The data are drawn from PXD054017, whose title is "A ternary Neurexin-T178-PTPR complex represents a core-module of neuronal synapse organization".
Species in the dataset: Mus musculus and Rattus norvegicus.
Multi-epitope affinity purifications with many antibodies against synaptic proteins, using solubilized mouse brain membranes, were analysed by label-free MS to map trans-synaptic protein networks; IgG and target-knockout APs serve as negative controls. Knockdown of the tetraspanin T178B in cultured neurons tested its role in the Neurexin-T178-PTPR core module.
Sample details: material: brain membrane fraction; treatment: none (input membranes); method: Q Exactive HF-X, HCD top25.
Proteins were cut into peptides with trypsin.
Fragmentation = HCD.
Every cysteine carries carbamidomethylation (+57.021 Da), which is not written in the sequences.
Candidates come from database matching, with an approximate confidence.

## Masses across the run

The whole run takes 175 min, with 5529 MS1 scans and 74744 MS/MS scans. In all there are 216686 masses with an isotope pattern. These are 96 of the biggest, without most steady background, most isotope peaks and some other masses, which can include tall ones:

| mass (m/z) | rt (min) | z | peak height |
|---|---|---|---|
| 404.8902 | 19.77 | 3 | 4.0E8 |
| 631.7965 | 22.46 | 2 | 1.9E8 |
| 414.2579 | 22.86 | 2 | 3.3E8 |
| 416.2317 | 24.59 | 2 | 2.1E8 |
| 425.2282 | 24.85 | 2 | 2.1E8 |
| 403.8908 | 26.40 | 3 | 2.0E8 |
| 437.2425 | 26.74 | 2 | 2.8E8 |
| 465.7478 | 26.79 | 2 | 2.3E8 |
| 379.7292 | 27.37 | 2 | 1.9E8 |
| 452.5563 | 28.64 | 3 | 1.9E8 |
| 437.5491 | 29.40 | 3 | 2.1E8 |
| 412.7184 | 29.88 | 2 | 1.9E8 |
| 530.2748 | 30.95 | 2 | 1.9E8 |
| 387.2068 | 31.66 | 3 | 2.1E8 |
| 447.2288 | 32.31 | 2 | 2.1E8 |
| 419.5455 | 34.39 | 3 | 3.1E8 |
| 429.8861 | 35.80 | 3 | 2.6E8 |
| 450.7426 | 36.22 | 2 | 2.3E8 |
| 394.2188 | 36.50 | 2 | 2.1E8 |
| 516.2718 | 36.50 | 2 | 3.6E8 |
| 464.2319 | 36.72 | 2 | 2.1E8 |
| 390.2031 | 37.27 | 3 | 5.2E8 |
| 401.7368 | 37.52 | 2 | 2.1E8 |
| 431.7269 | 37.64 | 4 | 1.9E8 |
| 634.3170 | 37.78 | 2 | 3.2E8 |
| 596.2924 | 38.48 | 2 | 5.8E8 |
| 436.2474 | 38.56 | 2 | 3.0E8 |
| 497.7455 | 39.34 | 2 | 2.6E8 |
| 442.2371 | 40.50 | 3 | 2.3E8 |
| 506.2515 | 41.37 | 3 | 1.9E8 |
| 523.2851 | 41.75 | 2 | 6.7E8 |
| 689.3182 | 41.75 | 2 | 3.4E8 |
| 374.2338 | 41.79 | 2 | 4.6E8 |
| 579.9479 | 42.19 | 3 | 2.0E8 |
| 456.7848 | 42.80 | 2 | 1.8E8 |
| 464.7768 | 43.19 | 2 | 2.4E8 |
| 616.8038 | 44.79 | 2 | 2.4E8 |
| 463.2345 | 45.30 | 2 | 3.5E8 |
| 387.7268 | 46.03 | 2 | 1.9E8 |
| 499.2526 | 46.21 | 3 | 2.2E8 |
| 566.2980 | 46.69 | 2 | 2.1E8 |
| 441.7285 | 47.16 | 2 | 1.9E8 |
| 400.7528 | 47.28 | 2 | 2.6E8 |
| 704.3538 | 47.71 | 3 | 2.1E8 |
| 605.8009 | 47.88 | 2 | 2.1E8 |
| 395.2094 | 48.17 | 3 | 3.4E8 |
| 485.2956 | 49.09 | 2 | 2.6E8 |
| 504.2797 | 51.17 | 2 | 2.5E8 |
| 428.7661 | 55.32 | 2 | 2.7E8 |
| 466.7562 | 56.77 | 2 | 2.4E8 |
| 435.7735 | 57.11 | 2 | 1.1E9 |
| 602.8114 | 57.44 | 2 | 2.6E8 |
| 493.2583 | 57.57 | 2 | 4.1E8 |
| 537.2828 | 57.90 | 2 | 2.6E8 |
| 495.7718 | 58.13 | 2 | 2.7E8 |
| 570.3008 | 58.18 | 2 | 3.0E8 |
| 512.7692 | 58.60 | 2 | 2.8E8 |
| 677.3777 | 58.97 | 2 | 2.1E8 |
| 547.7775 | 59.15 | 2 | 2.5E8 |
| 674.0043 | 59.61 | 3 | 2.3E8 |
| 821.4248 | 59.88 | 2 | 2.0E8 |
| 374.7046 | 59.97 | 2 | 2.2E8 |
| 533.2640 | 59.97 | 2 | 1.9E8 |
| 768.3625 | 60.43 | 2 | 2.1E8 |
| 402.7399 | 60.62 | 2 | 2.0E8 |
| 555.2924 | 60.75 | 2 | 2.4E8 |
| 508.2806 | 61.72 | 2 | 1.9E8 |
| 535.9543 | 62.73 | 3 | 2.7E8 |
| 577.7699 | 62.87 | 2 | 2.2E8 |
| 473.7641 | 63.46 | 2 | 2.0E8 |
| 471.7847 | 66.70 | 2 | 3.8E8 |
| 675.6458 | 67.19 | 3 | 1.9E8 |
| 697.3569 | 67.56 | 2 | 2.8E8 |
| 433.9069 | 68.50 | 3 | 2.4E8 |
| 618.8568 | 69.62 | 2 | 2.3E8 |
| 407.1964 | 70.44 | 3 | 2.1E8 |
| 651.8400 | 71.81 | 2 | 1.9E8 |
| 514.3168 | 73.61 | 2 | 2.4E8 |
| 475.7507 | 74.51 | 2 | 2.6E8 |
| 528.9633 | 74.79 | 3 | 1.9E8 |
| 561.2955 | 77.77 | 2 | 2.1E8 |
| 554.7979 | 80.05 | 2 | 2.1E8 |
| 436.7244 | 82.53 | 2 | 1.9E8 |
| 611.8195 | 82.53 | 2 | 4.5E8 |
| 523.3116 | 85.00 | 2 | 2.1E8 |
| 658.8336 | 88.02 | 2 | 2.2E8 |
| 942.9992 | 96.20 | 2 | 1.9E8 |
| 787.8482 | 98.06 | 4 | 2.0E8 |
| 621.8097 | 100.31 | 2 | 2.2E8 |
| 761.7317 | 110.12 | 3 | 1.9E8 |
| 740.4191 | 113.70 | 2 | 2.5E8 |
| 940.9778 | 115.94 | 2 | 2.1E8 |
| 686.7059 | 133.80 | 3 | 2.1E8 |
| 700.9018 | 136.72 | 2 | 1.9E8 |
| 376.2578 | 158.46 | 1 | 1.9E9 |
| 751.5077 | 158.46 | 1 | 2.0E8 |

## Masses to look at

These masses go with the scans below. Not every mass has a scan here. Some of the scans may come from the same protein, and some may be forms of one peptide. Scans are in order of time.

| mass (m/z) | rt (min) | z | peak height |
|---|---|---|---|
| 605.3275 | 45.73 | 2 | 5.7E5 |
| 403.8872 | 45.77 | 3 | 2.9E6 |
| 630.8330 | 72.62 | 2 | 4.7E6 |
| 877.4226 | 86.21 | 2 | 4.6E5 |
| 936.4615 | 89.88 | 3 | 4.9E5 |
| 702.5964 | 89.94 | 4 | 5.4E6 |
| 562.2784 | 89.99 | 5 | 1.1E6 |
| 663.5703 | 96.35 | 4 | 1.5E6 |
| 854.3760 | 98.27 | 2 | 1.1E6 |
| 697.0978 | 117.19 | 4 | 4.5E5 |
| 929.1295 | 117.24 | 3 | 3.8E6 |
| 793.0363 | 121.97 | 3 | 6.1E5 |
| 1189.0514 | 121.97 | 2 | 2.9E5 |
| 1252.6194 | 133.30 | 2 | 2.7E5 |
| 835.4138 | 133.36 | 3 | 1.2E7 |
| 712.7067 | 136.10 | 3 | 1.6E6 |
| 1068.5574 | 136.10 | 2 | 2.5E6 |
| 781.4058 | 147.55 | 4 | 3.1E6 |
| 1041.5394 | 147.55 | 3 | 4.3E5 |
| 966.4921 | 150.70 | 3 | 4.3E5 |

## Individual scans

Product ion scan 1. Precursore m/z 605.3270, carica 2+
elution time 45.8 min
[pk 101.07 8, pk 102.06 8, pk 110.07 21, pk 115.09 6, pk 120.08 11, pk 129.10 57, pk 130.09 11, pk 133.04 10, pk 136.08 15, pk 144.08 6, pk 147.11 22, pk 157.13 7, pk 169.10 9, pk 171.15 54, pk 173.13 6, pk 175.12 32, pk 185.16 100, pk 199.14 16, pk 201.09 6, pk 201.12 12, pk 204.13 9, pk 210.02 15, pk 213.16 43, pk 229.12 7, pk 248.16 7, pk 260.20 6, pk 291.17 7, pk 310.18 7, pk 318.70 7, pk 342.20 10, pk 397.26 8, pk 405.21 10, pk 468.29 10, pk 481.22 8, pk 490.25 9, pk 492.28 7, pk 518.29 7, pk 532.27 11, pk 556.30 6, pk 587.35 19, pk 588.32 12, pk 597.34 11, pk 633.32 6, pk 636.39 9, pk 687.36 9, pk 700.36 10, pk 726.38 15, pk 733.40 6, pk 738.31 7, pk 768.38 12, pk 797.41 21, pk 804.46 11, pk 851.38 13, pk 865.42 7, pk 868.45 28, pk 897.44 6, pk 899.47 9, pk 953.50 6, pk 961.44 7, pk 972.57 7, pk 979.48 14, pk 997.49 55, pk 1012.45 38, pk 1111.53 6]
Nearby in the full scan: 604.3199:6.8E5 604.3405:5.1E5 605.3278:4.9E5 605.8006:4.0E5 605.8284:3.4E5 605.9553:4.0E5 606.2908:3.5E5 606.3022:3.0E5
Proposed peptide: LVEAAEEAHLK
Certainty: 99%
Could also be: nothing close
Explained peaks:
* 147.11 = y1
* 260.20 = y2
* 397.26 = y3
* 468.29 = y4
* 726.38 = y6
* 797.41 = y7
* 868.45 = y8
* 997.49 = y9
* 213.16 = b2
* 342.20 = b3
* 532.27 = b10^2+
* 129.10 = y1-18
* 130.09 = y1-17
* 979.48 = y9-18
* 490.25 = y9-18^2+
* 185.16 = a2
* 201.09 = internal-EA
* 201.12 = internal-VE-28
* 229.12 = internal-VE
* 102.06 = imm. E
* 110.07 = imm. H

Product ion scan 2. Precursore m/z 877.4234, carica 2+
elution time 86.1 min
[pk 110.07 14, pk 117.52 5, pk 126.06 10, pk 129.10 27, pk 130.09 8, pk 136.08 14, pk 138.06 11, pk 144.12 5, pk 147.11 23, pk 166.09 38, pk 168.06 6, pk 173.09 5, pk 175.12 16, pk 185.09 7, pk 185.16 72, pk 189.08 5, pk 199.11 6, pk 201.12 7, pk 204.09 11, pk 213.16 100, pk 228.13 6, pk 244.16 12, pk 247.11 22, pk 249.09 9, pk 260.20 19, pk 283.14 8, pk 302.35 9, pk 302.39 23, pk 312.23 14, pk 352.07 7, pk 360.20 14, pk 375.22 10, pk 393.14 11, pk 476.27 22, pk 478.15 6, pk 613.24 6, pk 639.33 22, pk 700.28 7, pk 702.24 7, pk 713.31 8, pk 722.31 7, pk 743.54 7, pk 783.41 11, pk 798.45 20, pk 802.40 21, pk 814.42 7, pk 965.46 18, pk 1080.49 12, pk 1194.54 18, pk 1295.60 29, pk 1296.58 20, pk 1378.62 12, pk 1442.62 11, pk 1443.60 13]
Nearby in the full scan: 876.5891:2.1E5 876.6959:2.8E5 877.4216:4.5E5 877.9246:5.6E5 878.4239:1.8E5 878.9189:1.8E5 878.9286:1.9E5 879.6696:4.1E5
Proposed peptide: VLVM[+15.9949]TNDYYYTDIK
Certainty: 99%
Could also be: nothing close
Explained peaks:
* 147.11 = y1
* 260.20 = y2
* 375.22 = y3
* 476.27 = y4
* 639.33 = y5
* 802.40 = y6
* 965.46 = y7
* 1080.49 = y8
* 1194.54 = y9
* 1295.60 = y10
* 1442.62 = y11
* 213.16 = b2
* 312.23 = b3
* 129.10 = y1-18
* 130.09 = y1-17
* 1378.62 = y11-64
* 713.31 = y11-17^2+
* 185.16 = a2
* 247.11 = internal-VM[+15.9949]
* 249.09 = internal-M[+15.9949]T
* 360.20 = internal-LVM[+15.9949]
* 393.14 = internal-NDY
* 478.15 = internal-M[+15.9949]TND
* 136.08 = imm. Y
* 1443.60 = y11 M+1

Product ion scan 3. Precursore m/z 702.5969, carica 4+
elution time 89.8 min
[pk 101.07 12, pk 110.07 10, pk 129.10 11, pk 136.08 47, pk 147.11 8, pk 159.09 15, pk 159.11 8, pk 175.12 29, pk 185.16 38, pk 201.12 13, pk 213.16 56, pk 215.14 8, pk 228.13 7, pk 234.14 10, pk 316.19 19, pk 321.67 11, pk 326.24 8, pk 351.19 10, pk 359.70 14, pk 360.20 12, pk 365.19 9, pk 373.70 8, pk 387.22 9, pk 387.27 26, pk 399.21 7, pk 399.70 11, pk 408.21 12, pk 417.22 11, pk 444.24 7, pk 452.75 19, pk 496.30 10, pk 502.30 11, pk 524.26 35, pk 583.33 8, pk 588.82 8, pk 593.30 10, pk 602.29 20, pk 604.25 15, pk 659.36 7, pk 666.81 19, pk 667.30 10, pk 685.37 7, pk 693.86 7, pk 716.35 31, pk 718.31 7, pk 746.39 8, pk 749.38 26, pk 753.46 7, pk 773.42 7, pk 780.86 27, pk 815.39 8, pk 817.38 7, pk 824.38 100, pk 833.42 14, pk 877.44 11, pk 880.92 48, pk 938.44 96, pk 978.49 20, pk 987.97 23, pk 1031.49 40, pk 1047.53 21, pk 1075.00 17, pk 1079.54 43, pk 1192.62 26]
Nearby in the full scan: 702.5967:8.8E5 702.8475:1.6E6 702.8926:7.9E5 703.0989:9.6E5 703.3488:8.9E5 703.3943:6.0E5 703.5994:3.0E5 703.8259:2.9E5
Proposed peptide: RKPNYSSVDLSEVEWEDRDDVLR
Certainty: 99%
Could also be: nothing close
Explained peaks:
* 175.12 = y1
* 387.27 = y3
* 502.30 = y4
* 773.42 = y6
* 387.22 = y6^2+
* 602.29 = y9^2+
* 666.81 = y10^2+
* 716.35 = y11^2+
* 780.86 = y12^2+
* 824.38 = y13^2+
* 880.92 = y14^2+
* 938.44 = y15^2+
* 987.97 = y16^2+
* 1031.49 = y17^2+
* 1075.00 = y18^2+
* 496.30 = b4
* 659.36 = b5
* 746.39 = b6
* 373.70 = b6^2+
* 833.42 = b7
* 417.22 = b7^2+
* 1047.53 = b9
* 524.26 = b9^2+
* 321.67 = b5-17^2+
* 365.19 = b6-17^2+
* 408.21 = b7-18^2+
* 185.16 = internal-VL-28
* 201.12 = internal-LS
* 213.16 = internal-VL
* 136.08 = imm. Y
* 159.09 = imm. W
* 667.30 = y10^2+ M+1

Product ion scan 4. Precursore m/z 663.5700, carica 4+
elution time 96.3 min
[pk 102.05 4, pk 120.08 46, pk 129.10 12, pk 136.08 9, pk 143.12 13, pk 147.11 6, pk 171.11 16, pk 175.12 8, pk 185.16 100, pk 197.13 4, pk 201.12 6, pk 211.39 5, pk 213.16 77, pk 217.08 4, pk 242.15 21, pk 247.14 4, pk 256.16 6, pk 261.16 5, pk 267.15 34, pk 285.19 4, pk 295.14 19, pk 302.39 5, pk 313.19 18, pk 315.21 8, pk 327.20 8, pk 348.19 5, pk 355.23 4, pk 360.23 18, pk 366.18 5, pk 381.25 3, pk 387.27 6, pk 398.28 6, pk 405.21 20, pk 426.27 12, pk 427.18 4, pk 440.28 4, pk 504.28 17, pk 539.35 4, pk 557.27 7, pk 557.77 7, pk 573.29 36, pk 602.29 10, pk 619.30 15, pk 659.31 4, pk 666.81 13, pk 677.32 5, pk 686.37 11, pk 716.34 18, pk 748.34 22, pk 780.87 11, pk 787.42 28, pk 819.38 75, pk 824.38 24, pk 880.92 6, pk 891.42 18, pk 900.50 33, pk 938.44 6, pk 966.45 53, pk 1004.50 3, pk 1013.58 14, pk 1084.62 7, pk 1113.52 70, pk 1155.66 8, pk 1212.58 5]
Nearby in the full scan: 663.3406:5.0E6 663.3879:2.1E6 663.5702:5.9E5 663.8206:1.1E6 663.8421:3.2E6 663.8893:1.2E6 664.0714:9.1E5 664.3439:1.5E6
Compared with scan 3, the neutral mass is about 156.11 Da lighter. Recurring here: scan 3's y3, y9^2+, y10^2+, y11^2+, y12^2+, y13^2+, y14^2+ and y15^2+. Moved by the same mass: scan 3's b7 to 677.32 (b6 here), b9 to 891.42 (b8 here).
Proposed peptide: KPNYSSVDLSEVEWEDRDDVLR
Certainty: 90%
Could also be: nothing close
Explained peaks:
* 175.12 = y1
* 387.27 = y3
* 602.29 = y9^2+
* 666.81 = y10^2+
* 716.34 = y11^2+
* 780.87 = y12^2+
* 824.38 = y13^2+
* 880.92 = y14^2+
* 938.44 = y15^2+
* 677.32 = b6
* 891.42 = b8
* 1004.50 = b9
* 659.31 = parent-17^4+
* 102.05 = imm. E
* 136.08 = imm. Y

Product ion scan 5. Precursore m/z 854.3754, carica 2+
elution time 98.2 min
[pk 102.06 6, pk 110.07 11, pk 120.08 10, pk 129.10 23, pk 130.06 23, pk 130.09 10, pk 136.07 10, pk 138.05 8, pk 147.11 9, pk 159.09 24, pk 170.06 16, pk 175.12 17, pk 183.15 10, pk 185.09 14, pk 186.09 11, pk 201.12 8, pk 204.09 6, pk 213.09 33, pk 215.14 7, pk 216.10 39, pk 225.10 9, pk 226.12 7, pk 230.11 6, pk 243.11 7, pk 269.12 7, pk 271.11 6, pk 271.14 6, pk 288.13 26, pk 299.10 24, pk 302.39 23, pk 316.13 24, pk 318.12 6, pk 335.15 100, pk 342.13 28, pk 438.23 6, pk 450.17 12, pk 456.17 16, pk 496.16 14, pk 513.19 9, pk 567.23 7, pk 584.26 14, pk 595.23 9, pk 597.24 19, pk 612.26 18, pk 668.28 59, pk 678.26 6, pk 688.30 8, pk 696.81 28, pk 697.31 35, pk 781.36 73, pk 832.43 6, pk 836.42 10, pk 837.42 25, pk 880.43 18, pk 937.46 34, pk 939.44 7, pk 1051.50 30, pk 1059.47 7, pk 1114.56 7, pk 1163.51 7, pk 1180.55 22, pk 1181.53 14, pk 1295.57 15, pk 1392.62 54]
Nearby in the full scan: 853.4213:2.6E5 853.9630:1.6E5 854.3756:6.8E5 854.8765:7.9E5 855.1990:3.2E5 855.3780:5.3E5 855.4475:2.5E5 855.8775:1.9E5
Proposed peptide: WEPDENGVIAFDCR
Certainty: 99%
Could also be: nothing close
Explained peaks:
* 175.12 = y1
* 335.15 = y2
* 450.17 = y3
* 597.24 = y4
* 668.28 = y5
* 781.36 = y6
* 880.43 = y7
* 937.46 = y8
* 1051.50 = y9
* 1180.55 = y10
* 1295.57 = y11
* 1392.62 = y12
* 696.81 = y12^2+
* 316.13 = b2
* 318.12 = y2-17
* 1163.51 = y10-17
* 688.30 = y12-17^2+
* 288.13 = a2
* 185.09 = internal-PD-28
* 213.09 = internal-PD
* 271.14 = internal-NGV
* 342.13 = internal-EPD
* 456.17 = internal-PDEN
* 513.19 = internal-PDENG
* 612.26 = internal-PDENGV
* 102.06 = imm. E
* 120.08 = imm. F
* 159.09 = imm. W
* 697.31 = y12^2+ M+1

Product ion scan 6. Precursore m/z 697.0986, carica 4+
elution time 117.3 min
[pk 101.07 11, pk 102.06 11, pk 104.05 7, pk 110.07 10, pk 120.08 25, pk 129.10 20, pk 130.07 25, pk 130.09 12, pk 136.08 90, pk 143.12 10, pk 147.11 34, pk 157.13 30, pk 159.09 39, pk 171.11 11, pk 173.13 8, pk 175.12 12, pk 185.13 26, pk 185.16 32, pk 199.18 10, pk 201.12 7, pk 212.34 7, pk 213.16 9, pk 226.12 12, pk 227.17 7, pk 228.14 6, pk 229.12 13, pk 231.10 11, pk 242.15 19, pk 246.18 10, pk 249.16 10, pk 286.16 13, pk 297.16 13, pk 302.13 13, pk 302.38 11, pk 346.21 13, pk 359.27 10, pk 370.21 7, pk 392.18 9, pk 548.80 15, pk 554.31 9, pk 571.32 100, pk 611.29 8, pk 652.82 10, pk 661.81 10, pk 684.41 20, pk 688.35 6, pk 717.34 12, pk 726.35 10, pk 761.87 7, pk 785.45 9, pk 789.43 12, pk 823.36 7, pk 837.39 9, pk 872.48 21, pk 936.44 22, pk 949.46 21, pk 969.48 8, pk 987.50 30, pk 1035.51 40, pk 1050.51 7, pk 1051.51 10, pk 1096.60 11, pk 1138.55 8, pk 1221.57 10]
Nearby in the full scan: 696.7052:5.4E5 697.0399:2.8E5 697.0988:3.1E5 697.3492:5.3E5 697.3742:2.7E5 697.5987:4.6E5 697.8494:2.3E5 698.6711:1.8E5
Proposed peptide: VIDQEHDVVWTEAYIDSTLPQAQK
Certainty: 99%
Could also be: nothing close
Explained peaks:
* 147.11 = y1
* 346.21 = y3
* 571.32 = y5
* 286.16 = y5^2+
* 684.41 = y6
* 785.45 = y7
* 872.48 = y8
* 987.50 = y9
* 213.16 = b2
* 837.39 = b7
* 936.44 = b8
* 1035.51 = b9
* 1221.57 = b10
* 611.29 = b10^2+
* 661.81 = b11^2+
* 726.35 = b12^2+
* 761.87 = b13^2+
* 1051.51 = b18^2+
* 129.10 = y1-18
* 130.09 = y1-17
* 229.12 = y4-17^2+
* 969.48 = y9-18
* 652.82 = b11-18^2+
* 717.34 = b12-18^2+
* 185.16 = a2
* 226.12 = internal-PQ
* 231.10 = internal-TE
* 297.16 = internal-PQA
* 302.13 = internal-TEA
* 392.18 = internal-YID
* 101.07 = imm. Q
* 102.06 = imm. E
* 110.07 = imm. H
* 136.08 = imm. Y
* 159.09 = imm. W

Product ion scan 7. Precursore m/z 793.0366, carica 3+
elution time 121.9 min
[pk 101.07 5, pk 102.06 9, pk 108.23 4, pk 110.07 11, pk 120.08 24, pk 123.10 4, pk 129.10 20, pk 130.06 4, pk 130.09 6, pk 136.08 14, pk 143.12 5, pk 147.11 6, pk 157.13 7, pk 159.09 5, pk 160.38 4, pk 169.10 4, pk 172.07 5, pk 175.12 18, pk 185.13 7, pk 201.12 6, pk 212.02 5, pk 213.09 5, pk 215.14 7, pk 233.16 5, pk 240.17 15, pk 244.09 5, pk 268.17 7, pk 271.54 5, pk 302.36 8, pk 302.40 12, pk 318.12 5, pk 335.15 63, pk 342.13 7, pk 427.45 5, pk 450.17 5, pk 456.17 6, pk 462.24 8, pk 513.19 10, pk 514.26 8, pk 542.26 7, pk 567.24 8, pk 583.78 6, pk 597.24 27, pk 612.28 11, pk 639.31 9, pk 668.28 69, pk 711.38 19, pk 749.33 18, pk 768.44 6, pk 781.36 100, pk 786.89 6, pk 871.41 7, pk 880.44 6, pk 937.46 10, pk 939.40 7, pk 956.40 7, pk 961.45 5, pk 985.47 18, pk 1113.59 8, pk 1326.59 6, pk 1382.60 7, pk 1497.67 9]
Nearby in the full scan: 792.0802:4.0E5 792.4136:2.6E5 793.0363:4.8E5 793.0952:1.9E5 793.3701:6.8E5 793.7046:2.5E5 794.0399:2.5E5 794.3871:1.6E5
Against scan 5, the neutral mass is about 669.35 Da heavier. Shared peaks include scan 5's y1, y2, y4, y5, y6, y7 and y8. Shifted by that mass: scan 5's b2 to 985.47 (b8 here).
Proposed peptide: [-17.0265]-QYPGIKWEPDENGVIAFDCR
Certainty: 99%
Could also be: nothing close
Explained peaks:
* 175.12 = y1
* 335.15 = y2
* 597.24 = y4
* 668.28 = y5
* 781.36 = y6
* 880.44 = y7
* 937.46 = y8
* 542.26 = b5
* 985.47 = b8
* 1326.59 = b11
* 1497.67 = b13
* 749.33 = b13^2+
* 318.12 = y2-17
* 514.26 = a5
* 157.13 = internal-IA-28
* 172.07 = internal-NG
* 185.13 = internal-IA
* 213.09 = internal-PD
* 244.09 = internal-EN
* 268.17 = internal-PGI
* 342.13 = internal-EPD
* 456.17 = internal-PDEN
* 513.19 = internal-PDENG
* 711.38 = internal-PGIKWE
* 101.07 = imm. Q
* 102.06 = imm. E
* 120.08 = imm. F
* 136.08 = imm. Y
* 159.09 = imm. W

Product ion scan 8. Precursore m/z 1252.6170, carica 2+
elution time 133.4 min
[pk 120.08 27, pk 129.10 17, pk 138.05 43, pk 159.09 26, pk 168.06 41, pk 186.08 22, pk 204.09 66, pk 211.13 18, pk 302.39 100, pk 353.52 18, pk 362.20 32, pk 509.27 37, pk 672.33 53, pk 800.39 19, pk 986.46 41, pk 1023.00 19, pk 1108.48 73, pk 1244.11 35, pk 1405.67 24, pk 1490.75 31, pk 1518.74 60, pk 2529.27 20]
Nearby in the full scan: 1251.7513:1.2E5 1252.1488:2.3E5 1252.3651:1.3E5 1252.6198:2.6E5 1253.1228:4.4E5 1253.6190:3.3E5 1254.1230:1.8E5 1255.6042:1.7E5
Proposed peptide: VFVDNFDRDPSLIWQYFGSAK
Certainty: 90%
Could also be: nothing close
Explained peaks:
* 362.20 = y4
* 509.27 = y5
* 672.33 = y6
* 800.39 = y7
* 986.46 = y8
* 1108.48 = b9
* 1405.67 = b12
* 1518.74 = b13
* 129.10 = y1-18
* 1490.75 = a13
* 1244.11 = parent-17^2+
* 120.08 = imm. F
* 159.09 = imm. W

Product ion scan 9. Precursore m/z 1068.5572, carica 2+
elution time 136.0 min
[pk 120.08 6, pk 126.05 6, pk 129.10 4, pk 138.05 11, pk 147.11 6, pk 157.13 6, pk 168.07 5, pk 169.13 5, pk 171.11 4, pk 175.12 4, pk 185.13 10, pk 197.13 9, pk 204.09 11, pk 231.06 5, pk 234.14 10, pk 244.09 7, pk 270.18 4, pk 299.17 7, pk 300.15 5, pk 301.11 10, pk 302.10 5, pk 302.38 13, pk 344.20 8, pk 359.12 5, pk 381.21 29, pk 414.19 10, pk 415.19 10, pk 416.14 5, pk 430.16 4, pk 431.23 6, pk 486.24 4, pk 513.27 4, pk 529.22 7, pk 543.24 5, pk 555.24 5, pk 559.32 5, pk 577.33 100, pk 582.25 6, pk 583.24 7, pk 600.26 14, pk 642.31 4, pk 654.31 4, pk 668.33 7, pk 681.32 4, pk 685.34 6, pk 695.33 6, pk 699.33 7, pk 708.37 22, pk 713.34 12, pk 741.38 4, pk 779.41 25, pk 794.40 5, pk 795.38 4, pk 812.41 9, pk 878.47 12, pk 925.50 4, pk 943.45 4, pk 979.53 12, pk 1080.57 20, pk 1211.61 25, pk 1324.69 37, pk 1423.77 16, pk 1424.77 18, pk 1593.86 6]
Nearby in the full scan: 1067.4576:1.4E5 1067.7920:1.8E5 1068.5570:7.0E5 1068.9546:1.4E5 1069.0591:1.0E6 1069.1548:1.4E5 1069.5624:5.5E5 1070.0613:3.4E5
Proposed peptide: LADDQGLVLMTTVAMPVFSK
Certainty: 99%
Could also be: nothing close
Explained peaks:
* 147.11 = y1
* 234.14 = y2
* 381.21 = y3
* 577.33 = y5
* 708.37 = y6
* 779.41 = y7
* 878.47 = y8
* 979.53 = y9
* 1080.57 = y10
* 1211.61 = y11
* 1324.69 = y12
* 1423.77 = y13
* 1593.86 = y15
* 185.13 = b2
* 300.15 = b3
* 415.19 = b4
* 543.24 = b5
* 600.26 = b6
* 713.34 = b7
* 812.41 = b8
* 925.50 = b9
* 129.10 = y1-18
* 559.32 = y5-18
* 582.25 = b6-18
* 583.24 = b6-17
* 695.33 = b7-18
* 794.40 = b8-18
* 795.38 = b8-17
* 157.13 = a2
* 685.34 = a7
* 169.13 = internal-PV-28
* 171.11 = internal-GL
* 197.13 = internal-PV
* 231.06 = internal-DD
* 244.09 = internal-DQ
* 270.18 = internal-GLV
* 299.17 = internal-QGL
* 301.11 = internal-DQG
* 302.10 = internal-ADD
* 344.20 = internal-VLM
* 359.12 = internal-DDQ
* 414.19 = internal-DQGL
* 416.14 = internal-DDQG
* 430.16 = internal-ADDQ
* 431.23 = internal-PVFS
* 120.08 = imm. F
* 1424.77 = y13 M+1

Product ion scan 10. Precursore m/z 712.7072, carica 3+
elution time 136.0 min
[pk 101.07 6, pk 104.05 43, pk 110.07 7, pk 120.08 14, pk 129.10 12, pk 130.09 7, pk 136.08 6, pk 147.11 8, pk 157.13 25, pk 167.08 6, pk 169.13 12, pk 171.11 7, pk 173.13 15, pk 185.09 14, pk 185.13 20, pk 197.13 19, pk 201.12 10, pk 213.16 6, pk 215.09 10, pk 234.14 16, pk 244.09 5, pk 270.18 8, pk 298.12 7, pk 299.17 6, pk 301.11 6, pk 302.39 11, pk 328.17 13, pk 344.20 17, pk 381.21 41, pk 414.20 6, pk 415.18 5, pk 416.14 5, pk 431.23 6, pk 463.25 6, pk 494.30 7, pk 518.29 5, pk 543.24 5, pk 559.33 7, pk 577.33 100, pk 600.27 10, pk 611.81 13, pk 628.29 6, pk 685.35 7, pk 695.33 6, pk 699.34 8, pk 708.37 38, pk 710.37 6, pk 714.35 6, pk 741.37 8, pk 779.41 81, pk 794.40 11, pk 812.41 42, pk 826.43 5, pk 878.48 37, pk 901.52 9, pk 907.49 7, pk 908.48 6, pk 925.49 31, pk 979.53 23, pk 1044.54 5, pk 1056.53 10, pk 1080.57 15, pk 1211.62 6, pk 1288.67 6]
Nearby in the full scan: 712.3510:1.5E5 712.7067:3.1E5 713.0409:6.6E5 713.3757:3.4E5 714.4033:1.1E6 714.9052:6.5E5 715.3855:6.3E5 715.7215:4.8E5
Same neutral mass as scan 9, in a different charge state and at about the same time. Recurring here: scan 9's y3, y5, y6, y7, y8, y9, y10 and y11.
Proposed peptide: LADDQGLVLMTTVAMPVFSK
Certainty: 99%
Could also be: nothing close
Explained peaks:
* 147.11 = y1
* 234.14 = y2
* 381.21 = y3
* 577.33 = y5
* 708.37 = y6
* 779.41 = y7
* 878.48 = y8
* 979.53 = y9
* 1080.57 = y10
* 1211.62 = y11
* 185.13 = b2
* 415.18 = b4
* 543.24 = b5
* 600.27 = b6
* 812.41 = b8
* 925.49 = b9
* 1056.53 = b10
* 129.10 = y1-18
* 130.09 = y1-17
* 559.33 = y5-18
* 431.23 = y8-17^2+
* 695.33 = b7-18
* 794.40 = b8-18
* 907.49 = b9-18
* 908.48 = b9-17
* 157.13 = a2
* 169.13 = internal-PV-28
* 171.11 = internal-GL
* 173.13 = internal-TV-28
* 197.13 = internal-PV
* 201.12 = internal-TV
* 213.16 = internal-LV
* 244.09 = internal-DQ
* 270.18 = internal-GLV
* 299.17 = internal-QGL
* 301.11 = internal-DQG
* 328.17 = internal-MPV
* 344.20 = internal-VLM
* 414.20 = internal-DQGL
* 416.14 = internal-DDQG
* 101.07 = imm. Q
* 104.05 = imm. M
* 120.08 = imm. F

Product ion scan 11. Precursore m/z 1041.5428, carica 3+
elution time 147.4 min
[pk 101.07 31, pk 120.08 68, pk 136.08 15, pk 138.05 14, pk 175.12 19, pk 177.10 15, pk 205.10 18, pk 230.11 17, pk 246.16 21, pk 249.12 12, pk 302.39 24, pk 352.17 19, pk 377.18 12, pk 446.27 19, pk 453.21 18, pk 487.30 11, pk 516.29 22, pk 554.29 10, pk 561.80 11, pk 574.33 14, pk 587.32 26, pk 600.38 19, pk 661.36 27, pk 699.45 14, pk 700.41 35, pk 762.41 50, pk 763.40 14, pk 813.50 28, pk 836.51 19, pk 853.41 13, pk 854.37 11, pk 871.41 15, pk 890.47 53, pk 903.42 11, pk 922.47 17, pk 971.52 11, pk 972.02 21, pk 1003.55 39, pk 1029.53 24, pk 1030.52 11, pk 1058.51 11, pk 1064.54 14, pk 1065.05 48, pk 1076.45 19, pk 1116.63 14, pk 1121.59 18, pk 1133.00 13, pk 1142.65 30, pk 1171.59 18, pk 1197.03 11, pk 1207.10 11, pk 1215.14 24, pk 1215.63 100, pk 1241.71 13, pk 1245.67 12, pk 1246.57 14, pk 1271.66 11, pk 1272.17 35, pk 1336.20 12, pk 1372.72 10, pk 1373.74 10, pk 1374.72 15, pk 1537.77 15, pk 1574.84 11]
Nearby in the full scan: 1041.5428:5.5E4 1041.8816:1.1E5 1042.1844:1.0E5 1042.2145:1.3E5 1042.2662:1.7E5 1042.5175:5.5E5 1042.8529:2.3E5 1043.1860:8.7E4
Proposed peptide: GFFTQISTLADVQENVMEYLHVLSRPK
Certainty: 99%
Could also be: nothing close
Explained peaks:
* 487.30 = y4
* 600.38 = y5
* 699.45 = y6
* 836.51 = y7
* 1241.71 = y10
* 1372.72 = y11
* 971.52 = y16^2+
* 1064.54 = y18^2+
* 1171.59 = y20^2+
* 1215.14 = y21^2+
* 1271.66 = y22^2+
* 205.10 = b2
* 352.17 = b3
* 453.21 = b4
* 1537.77 = b14
* 177.10 = a2
* 377.18 = internal-FTQ
* 101.07 = imm. Q
* 120.08 = imm. F
* 136.08 = imm. Y
* 972.02 = y16^2+ M+1
* 1373.74 = y11 M+1

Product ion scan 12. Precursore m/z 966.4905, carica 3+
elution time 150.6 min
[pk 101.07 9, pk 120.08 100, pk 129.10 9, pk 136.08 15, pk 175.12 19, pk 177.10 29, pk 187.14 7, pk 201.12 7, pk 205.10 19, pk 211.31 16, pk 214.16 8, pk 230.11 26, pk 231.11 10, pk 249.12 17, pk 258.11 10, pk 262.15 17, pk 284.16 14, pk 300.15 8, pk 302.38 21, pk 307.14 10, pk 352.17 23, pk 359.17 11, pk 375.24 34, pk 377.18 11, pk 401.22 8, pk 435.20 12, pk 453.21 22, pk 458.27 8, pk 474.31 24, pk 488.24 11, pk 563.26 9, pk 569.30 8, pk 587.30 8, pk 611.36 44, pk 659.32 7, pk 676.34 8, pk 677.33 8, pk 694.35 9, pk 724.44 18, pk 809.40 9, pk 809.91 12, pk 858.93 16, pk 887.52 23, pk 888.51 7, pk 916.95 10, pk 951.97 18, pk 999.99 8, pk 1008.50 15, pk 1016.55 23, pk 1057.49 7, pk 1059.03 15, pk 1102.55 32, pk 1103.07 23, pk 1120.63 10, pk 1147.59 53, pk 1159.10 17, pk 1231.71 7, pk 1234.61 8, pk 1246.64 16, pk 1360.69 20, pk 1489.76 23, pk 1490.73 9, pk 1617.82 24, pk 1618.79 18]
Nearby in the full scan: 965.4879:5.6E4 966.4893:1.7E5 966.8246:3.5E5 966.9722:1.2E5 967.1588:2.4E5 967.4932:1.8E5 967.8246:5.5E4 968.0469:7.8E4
Compared with scan 11, the neutral mass is about 225.16 Da lighter. Recurring here: scan 11's b2, b3 and b4. Shifted by that mass, divided by the ion's charge: that scan's y4 to 262.15 (y2 here), y6 to 474.31 (y4 here), y7 to 611.36 (y5 here), y10 to 1016.55 (y8 here), y16^2+ to 858.93 (y14^2+ here).
Proposed peptide: GFFTQISTLADVQENVMEYLHVLSR
Certainty: 99%
Could also be: nothing close
Explained peaks:
* 175.12 = y1
* 262.15 = y2
* 375.24 = y3
* 474.31 = y4
* 611.36 = y5
* 724.44 = y6
* 887.52 = y7
* 1016.55 = y8
* 1147.59 = y9
* 1246.64 = y10
* 1360.69 = y11
* 1489.76 = y12
* 1617.82 = y13
* 809.40 = y13^2+
* 858.93 = y14^2+
* 951.97 = y16^2+
* 1008.50 = y17^2+
* 1059.03 = y18^2+
* 1102.55 = y19^2+
* 1159.10 = y20^2+
* 205.10 = b2
* 352.17 = b3
* 453.21 = b4
* 694.35 = b6
* 999.99 = y17-17^2+
* 435.20 = b4-18
* 563.26 = b5-18
* 676.34 = b6-18
* 677.33 = b6-17
* 177.10 = a2
* 201.12 = internal-IS
* 230.11 = internal-TQ
* 231.11 = internal-VM
* 249.12 = internal-FT
* 258.11 = internal-QE
* 300.15 = internal-LAD
* 359.17 = internal-FTQ-18
* 377.18 = internal-FTQ
* 101.07 = imm. Q
* 120.08 = imm. F
* 136.08 = imm. Y
* 809.91 = y13^2+ M+1
* 1103.07 = y19^2+ M+1

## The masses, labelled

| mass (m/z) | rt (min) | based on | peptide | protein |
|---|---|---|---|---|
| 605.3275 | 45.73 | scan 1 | LVEAAEEAHLK | Cacna2d3 |
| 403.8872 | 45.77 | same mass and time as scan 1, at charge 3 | LVEAAEEAHLK | Cacna2d3 |
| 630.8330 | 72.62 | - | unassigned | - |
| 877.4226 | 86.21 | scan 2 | VLVM[+15.9949]TNDYYYTDIK | Cacna2d3 |
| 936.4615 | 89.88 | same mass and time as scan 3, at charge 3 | RKPNYSSVDLSEVEWEDRDDVLR | Cacna2d3 |
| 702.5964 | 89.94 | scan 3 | RKPNYSSVDLSEVEWEDRDDVLR | Cacna2d3 |
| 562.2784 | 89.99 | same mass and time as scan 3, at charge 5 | RKPNYSSVDLSEVEWEDRDDVLR | Cacna2d3 |
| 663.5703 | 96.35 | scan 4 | KPNYSSVDLSEVEWEDRDDVLR | Cacna2d3 |
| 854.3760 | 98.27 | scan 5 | WEPDENGVIAFDCR | Cacna2d3 |
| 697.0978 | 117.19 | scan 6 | VIDQEHDVVWTEAYIDSTLPQAQK | Cacna2d3 |
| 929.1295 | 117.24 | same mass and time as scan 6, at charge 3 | VIDQEHDVVWTEAYIDSTLPQAQK | Cacna2d3 |
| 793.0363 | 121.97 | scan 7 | [-17.0265]-QYPGIKWEPDENGVIAFDCR | Cacna2d3 |
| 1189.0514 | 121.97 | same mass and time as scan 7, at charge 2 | [-17.0265]-QYPGIKWEPDENGVIAFDCR | Cacna2d3 |
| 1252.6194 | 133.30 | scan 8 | VFVDNFDRDPSLIWQYFGSAK | Cacna2d3 |
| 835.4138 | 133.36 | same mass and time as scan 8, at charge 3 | VFVDNFDRDPSLIWQYFGSAK | Cacna2d3 |
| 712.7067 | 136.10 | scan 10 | LADDQGLVLMTTVAMPVFSK | Cacna2d3 |
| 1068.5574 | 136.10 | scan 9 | LADDQGLVLMTTVAMPVFSK | Cacna2d3 |
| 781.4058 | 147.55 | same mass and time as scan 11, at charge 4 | GFFTQISTLADVQENVMEYLHVLSRPK | Cacna2d3 |
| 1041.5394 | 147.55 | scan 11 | GFFTQISTLADVQENVMEYLHVLSRPK | Cacna2d3 |
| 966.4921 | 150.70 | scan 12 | GFFTQISTLADVQENVMEYLHVLSR | Cacna2d3 |

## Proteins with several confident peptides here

- Scans 1, 2, 3, 4, 5, 6, 7, 8, 9, 10, 11 and 12: 11 peptides of Voltage-dependent calcium channel subunit alpha-2/delta-3 (Cacna2d3, Q9Z1L5). These scans cover residues 109-119, 198-218, 223-242, 416-486, 550-572 and 597-610 of its 1091 residues.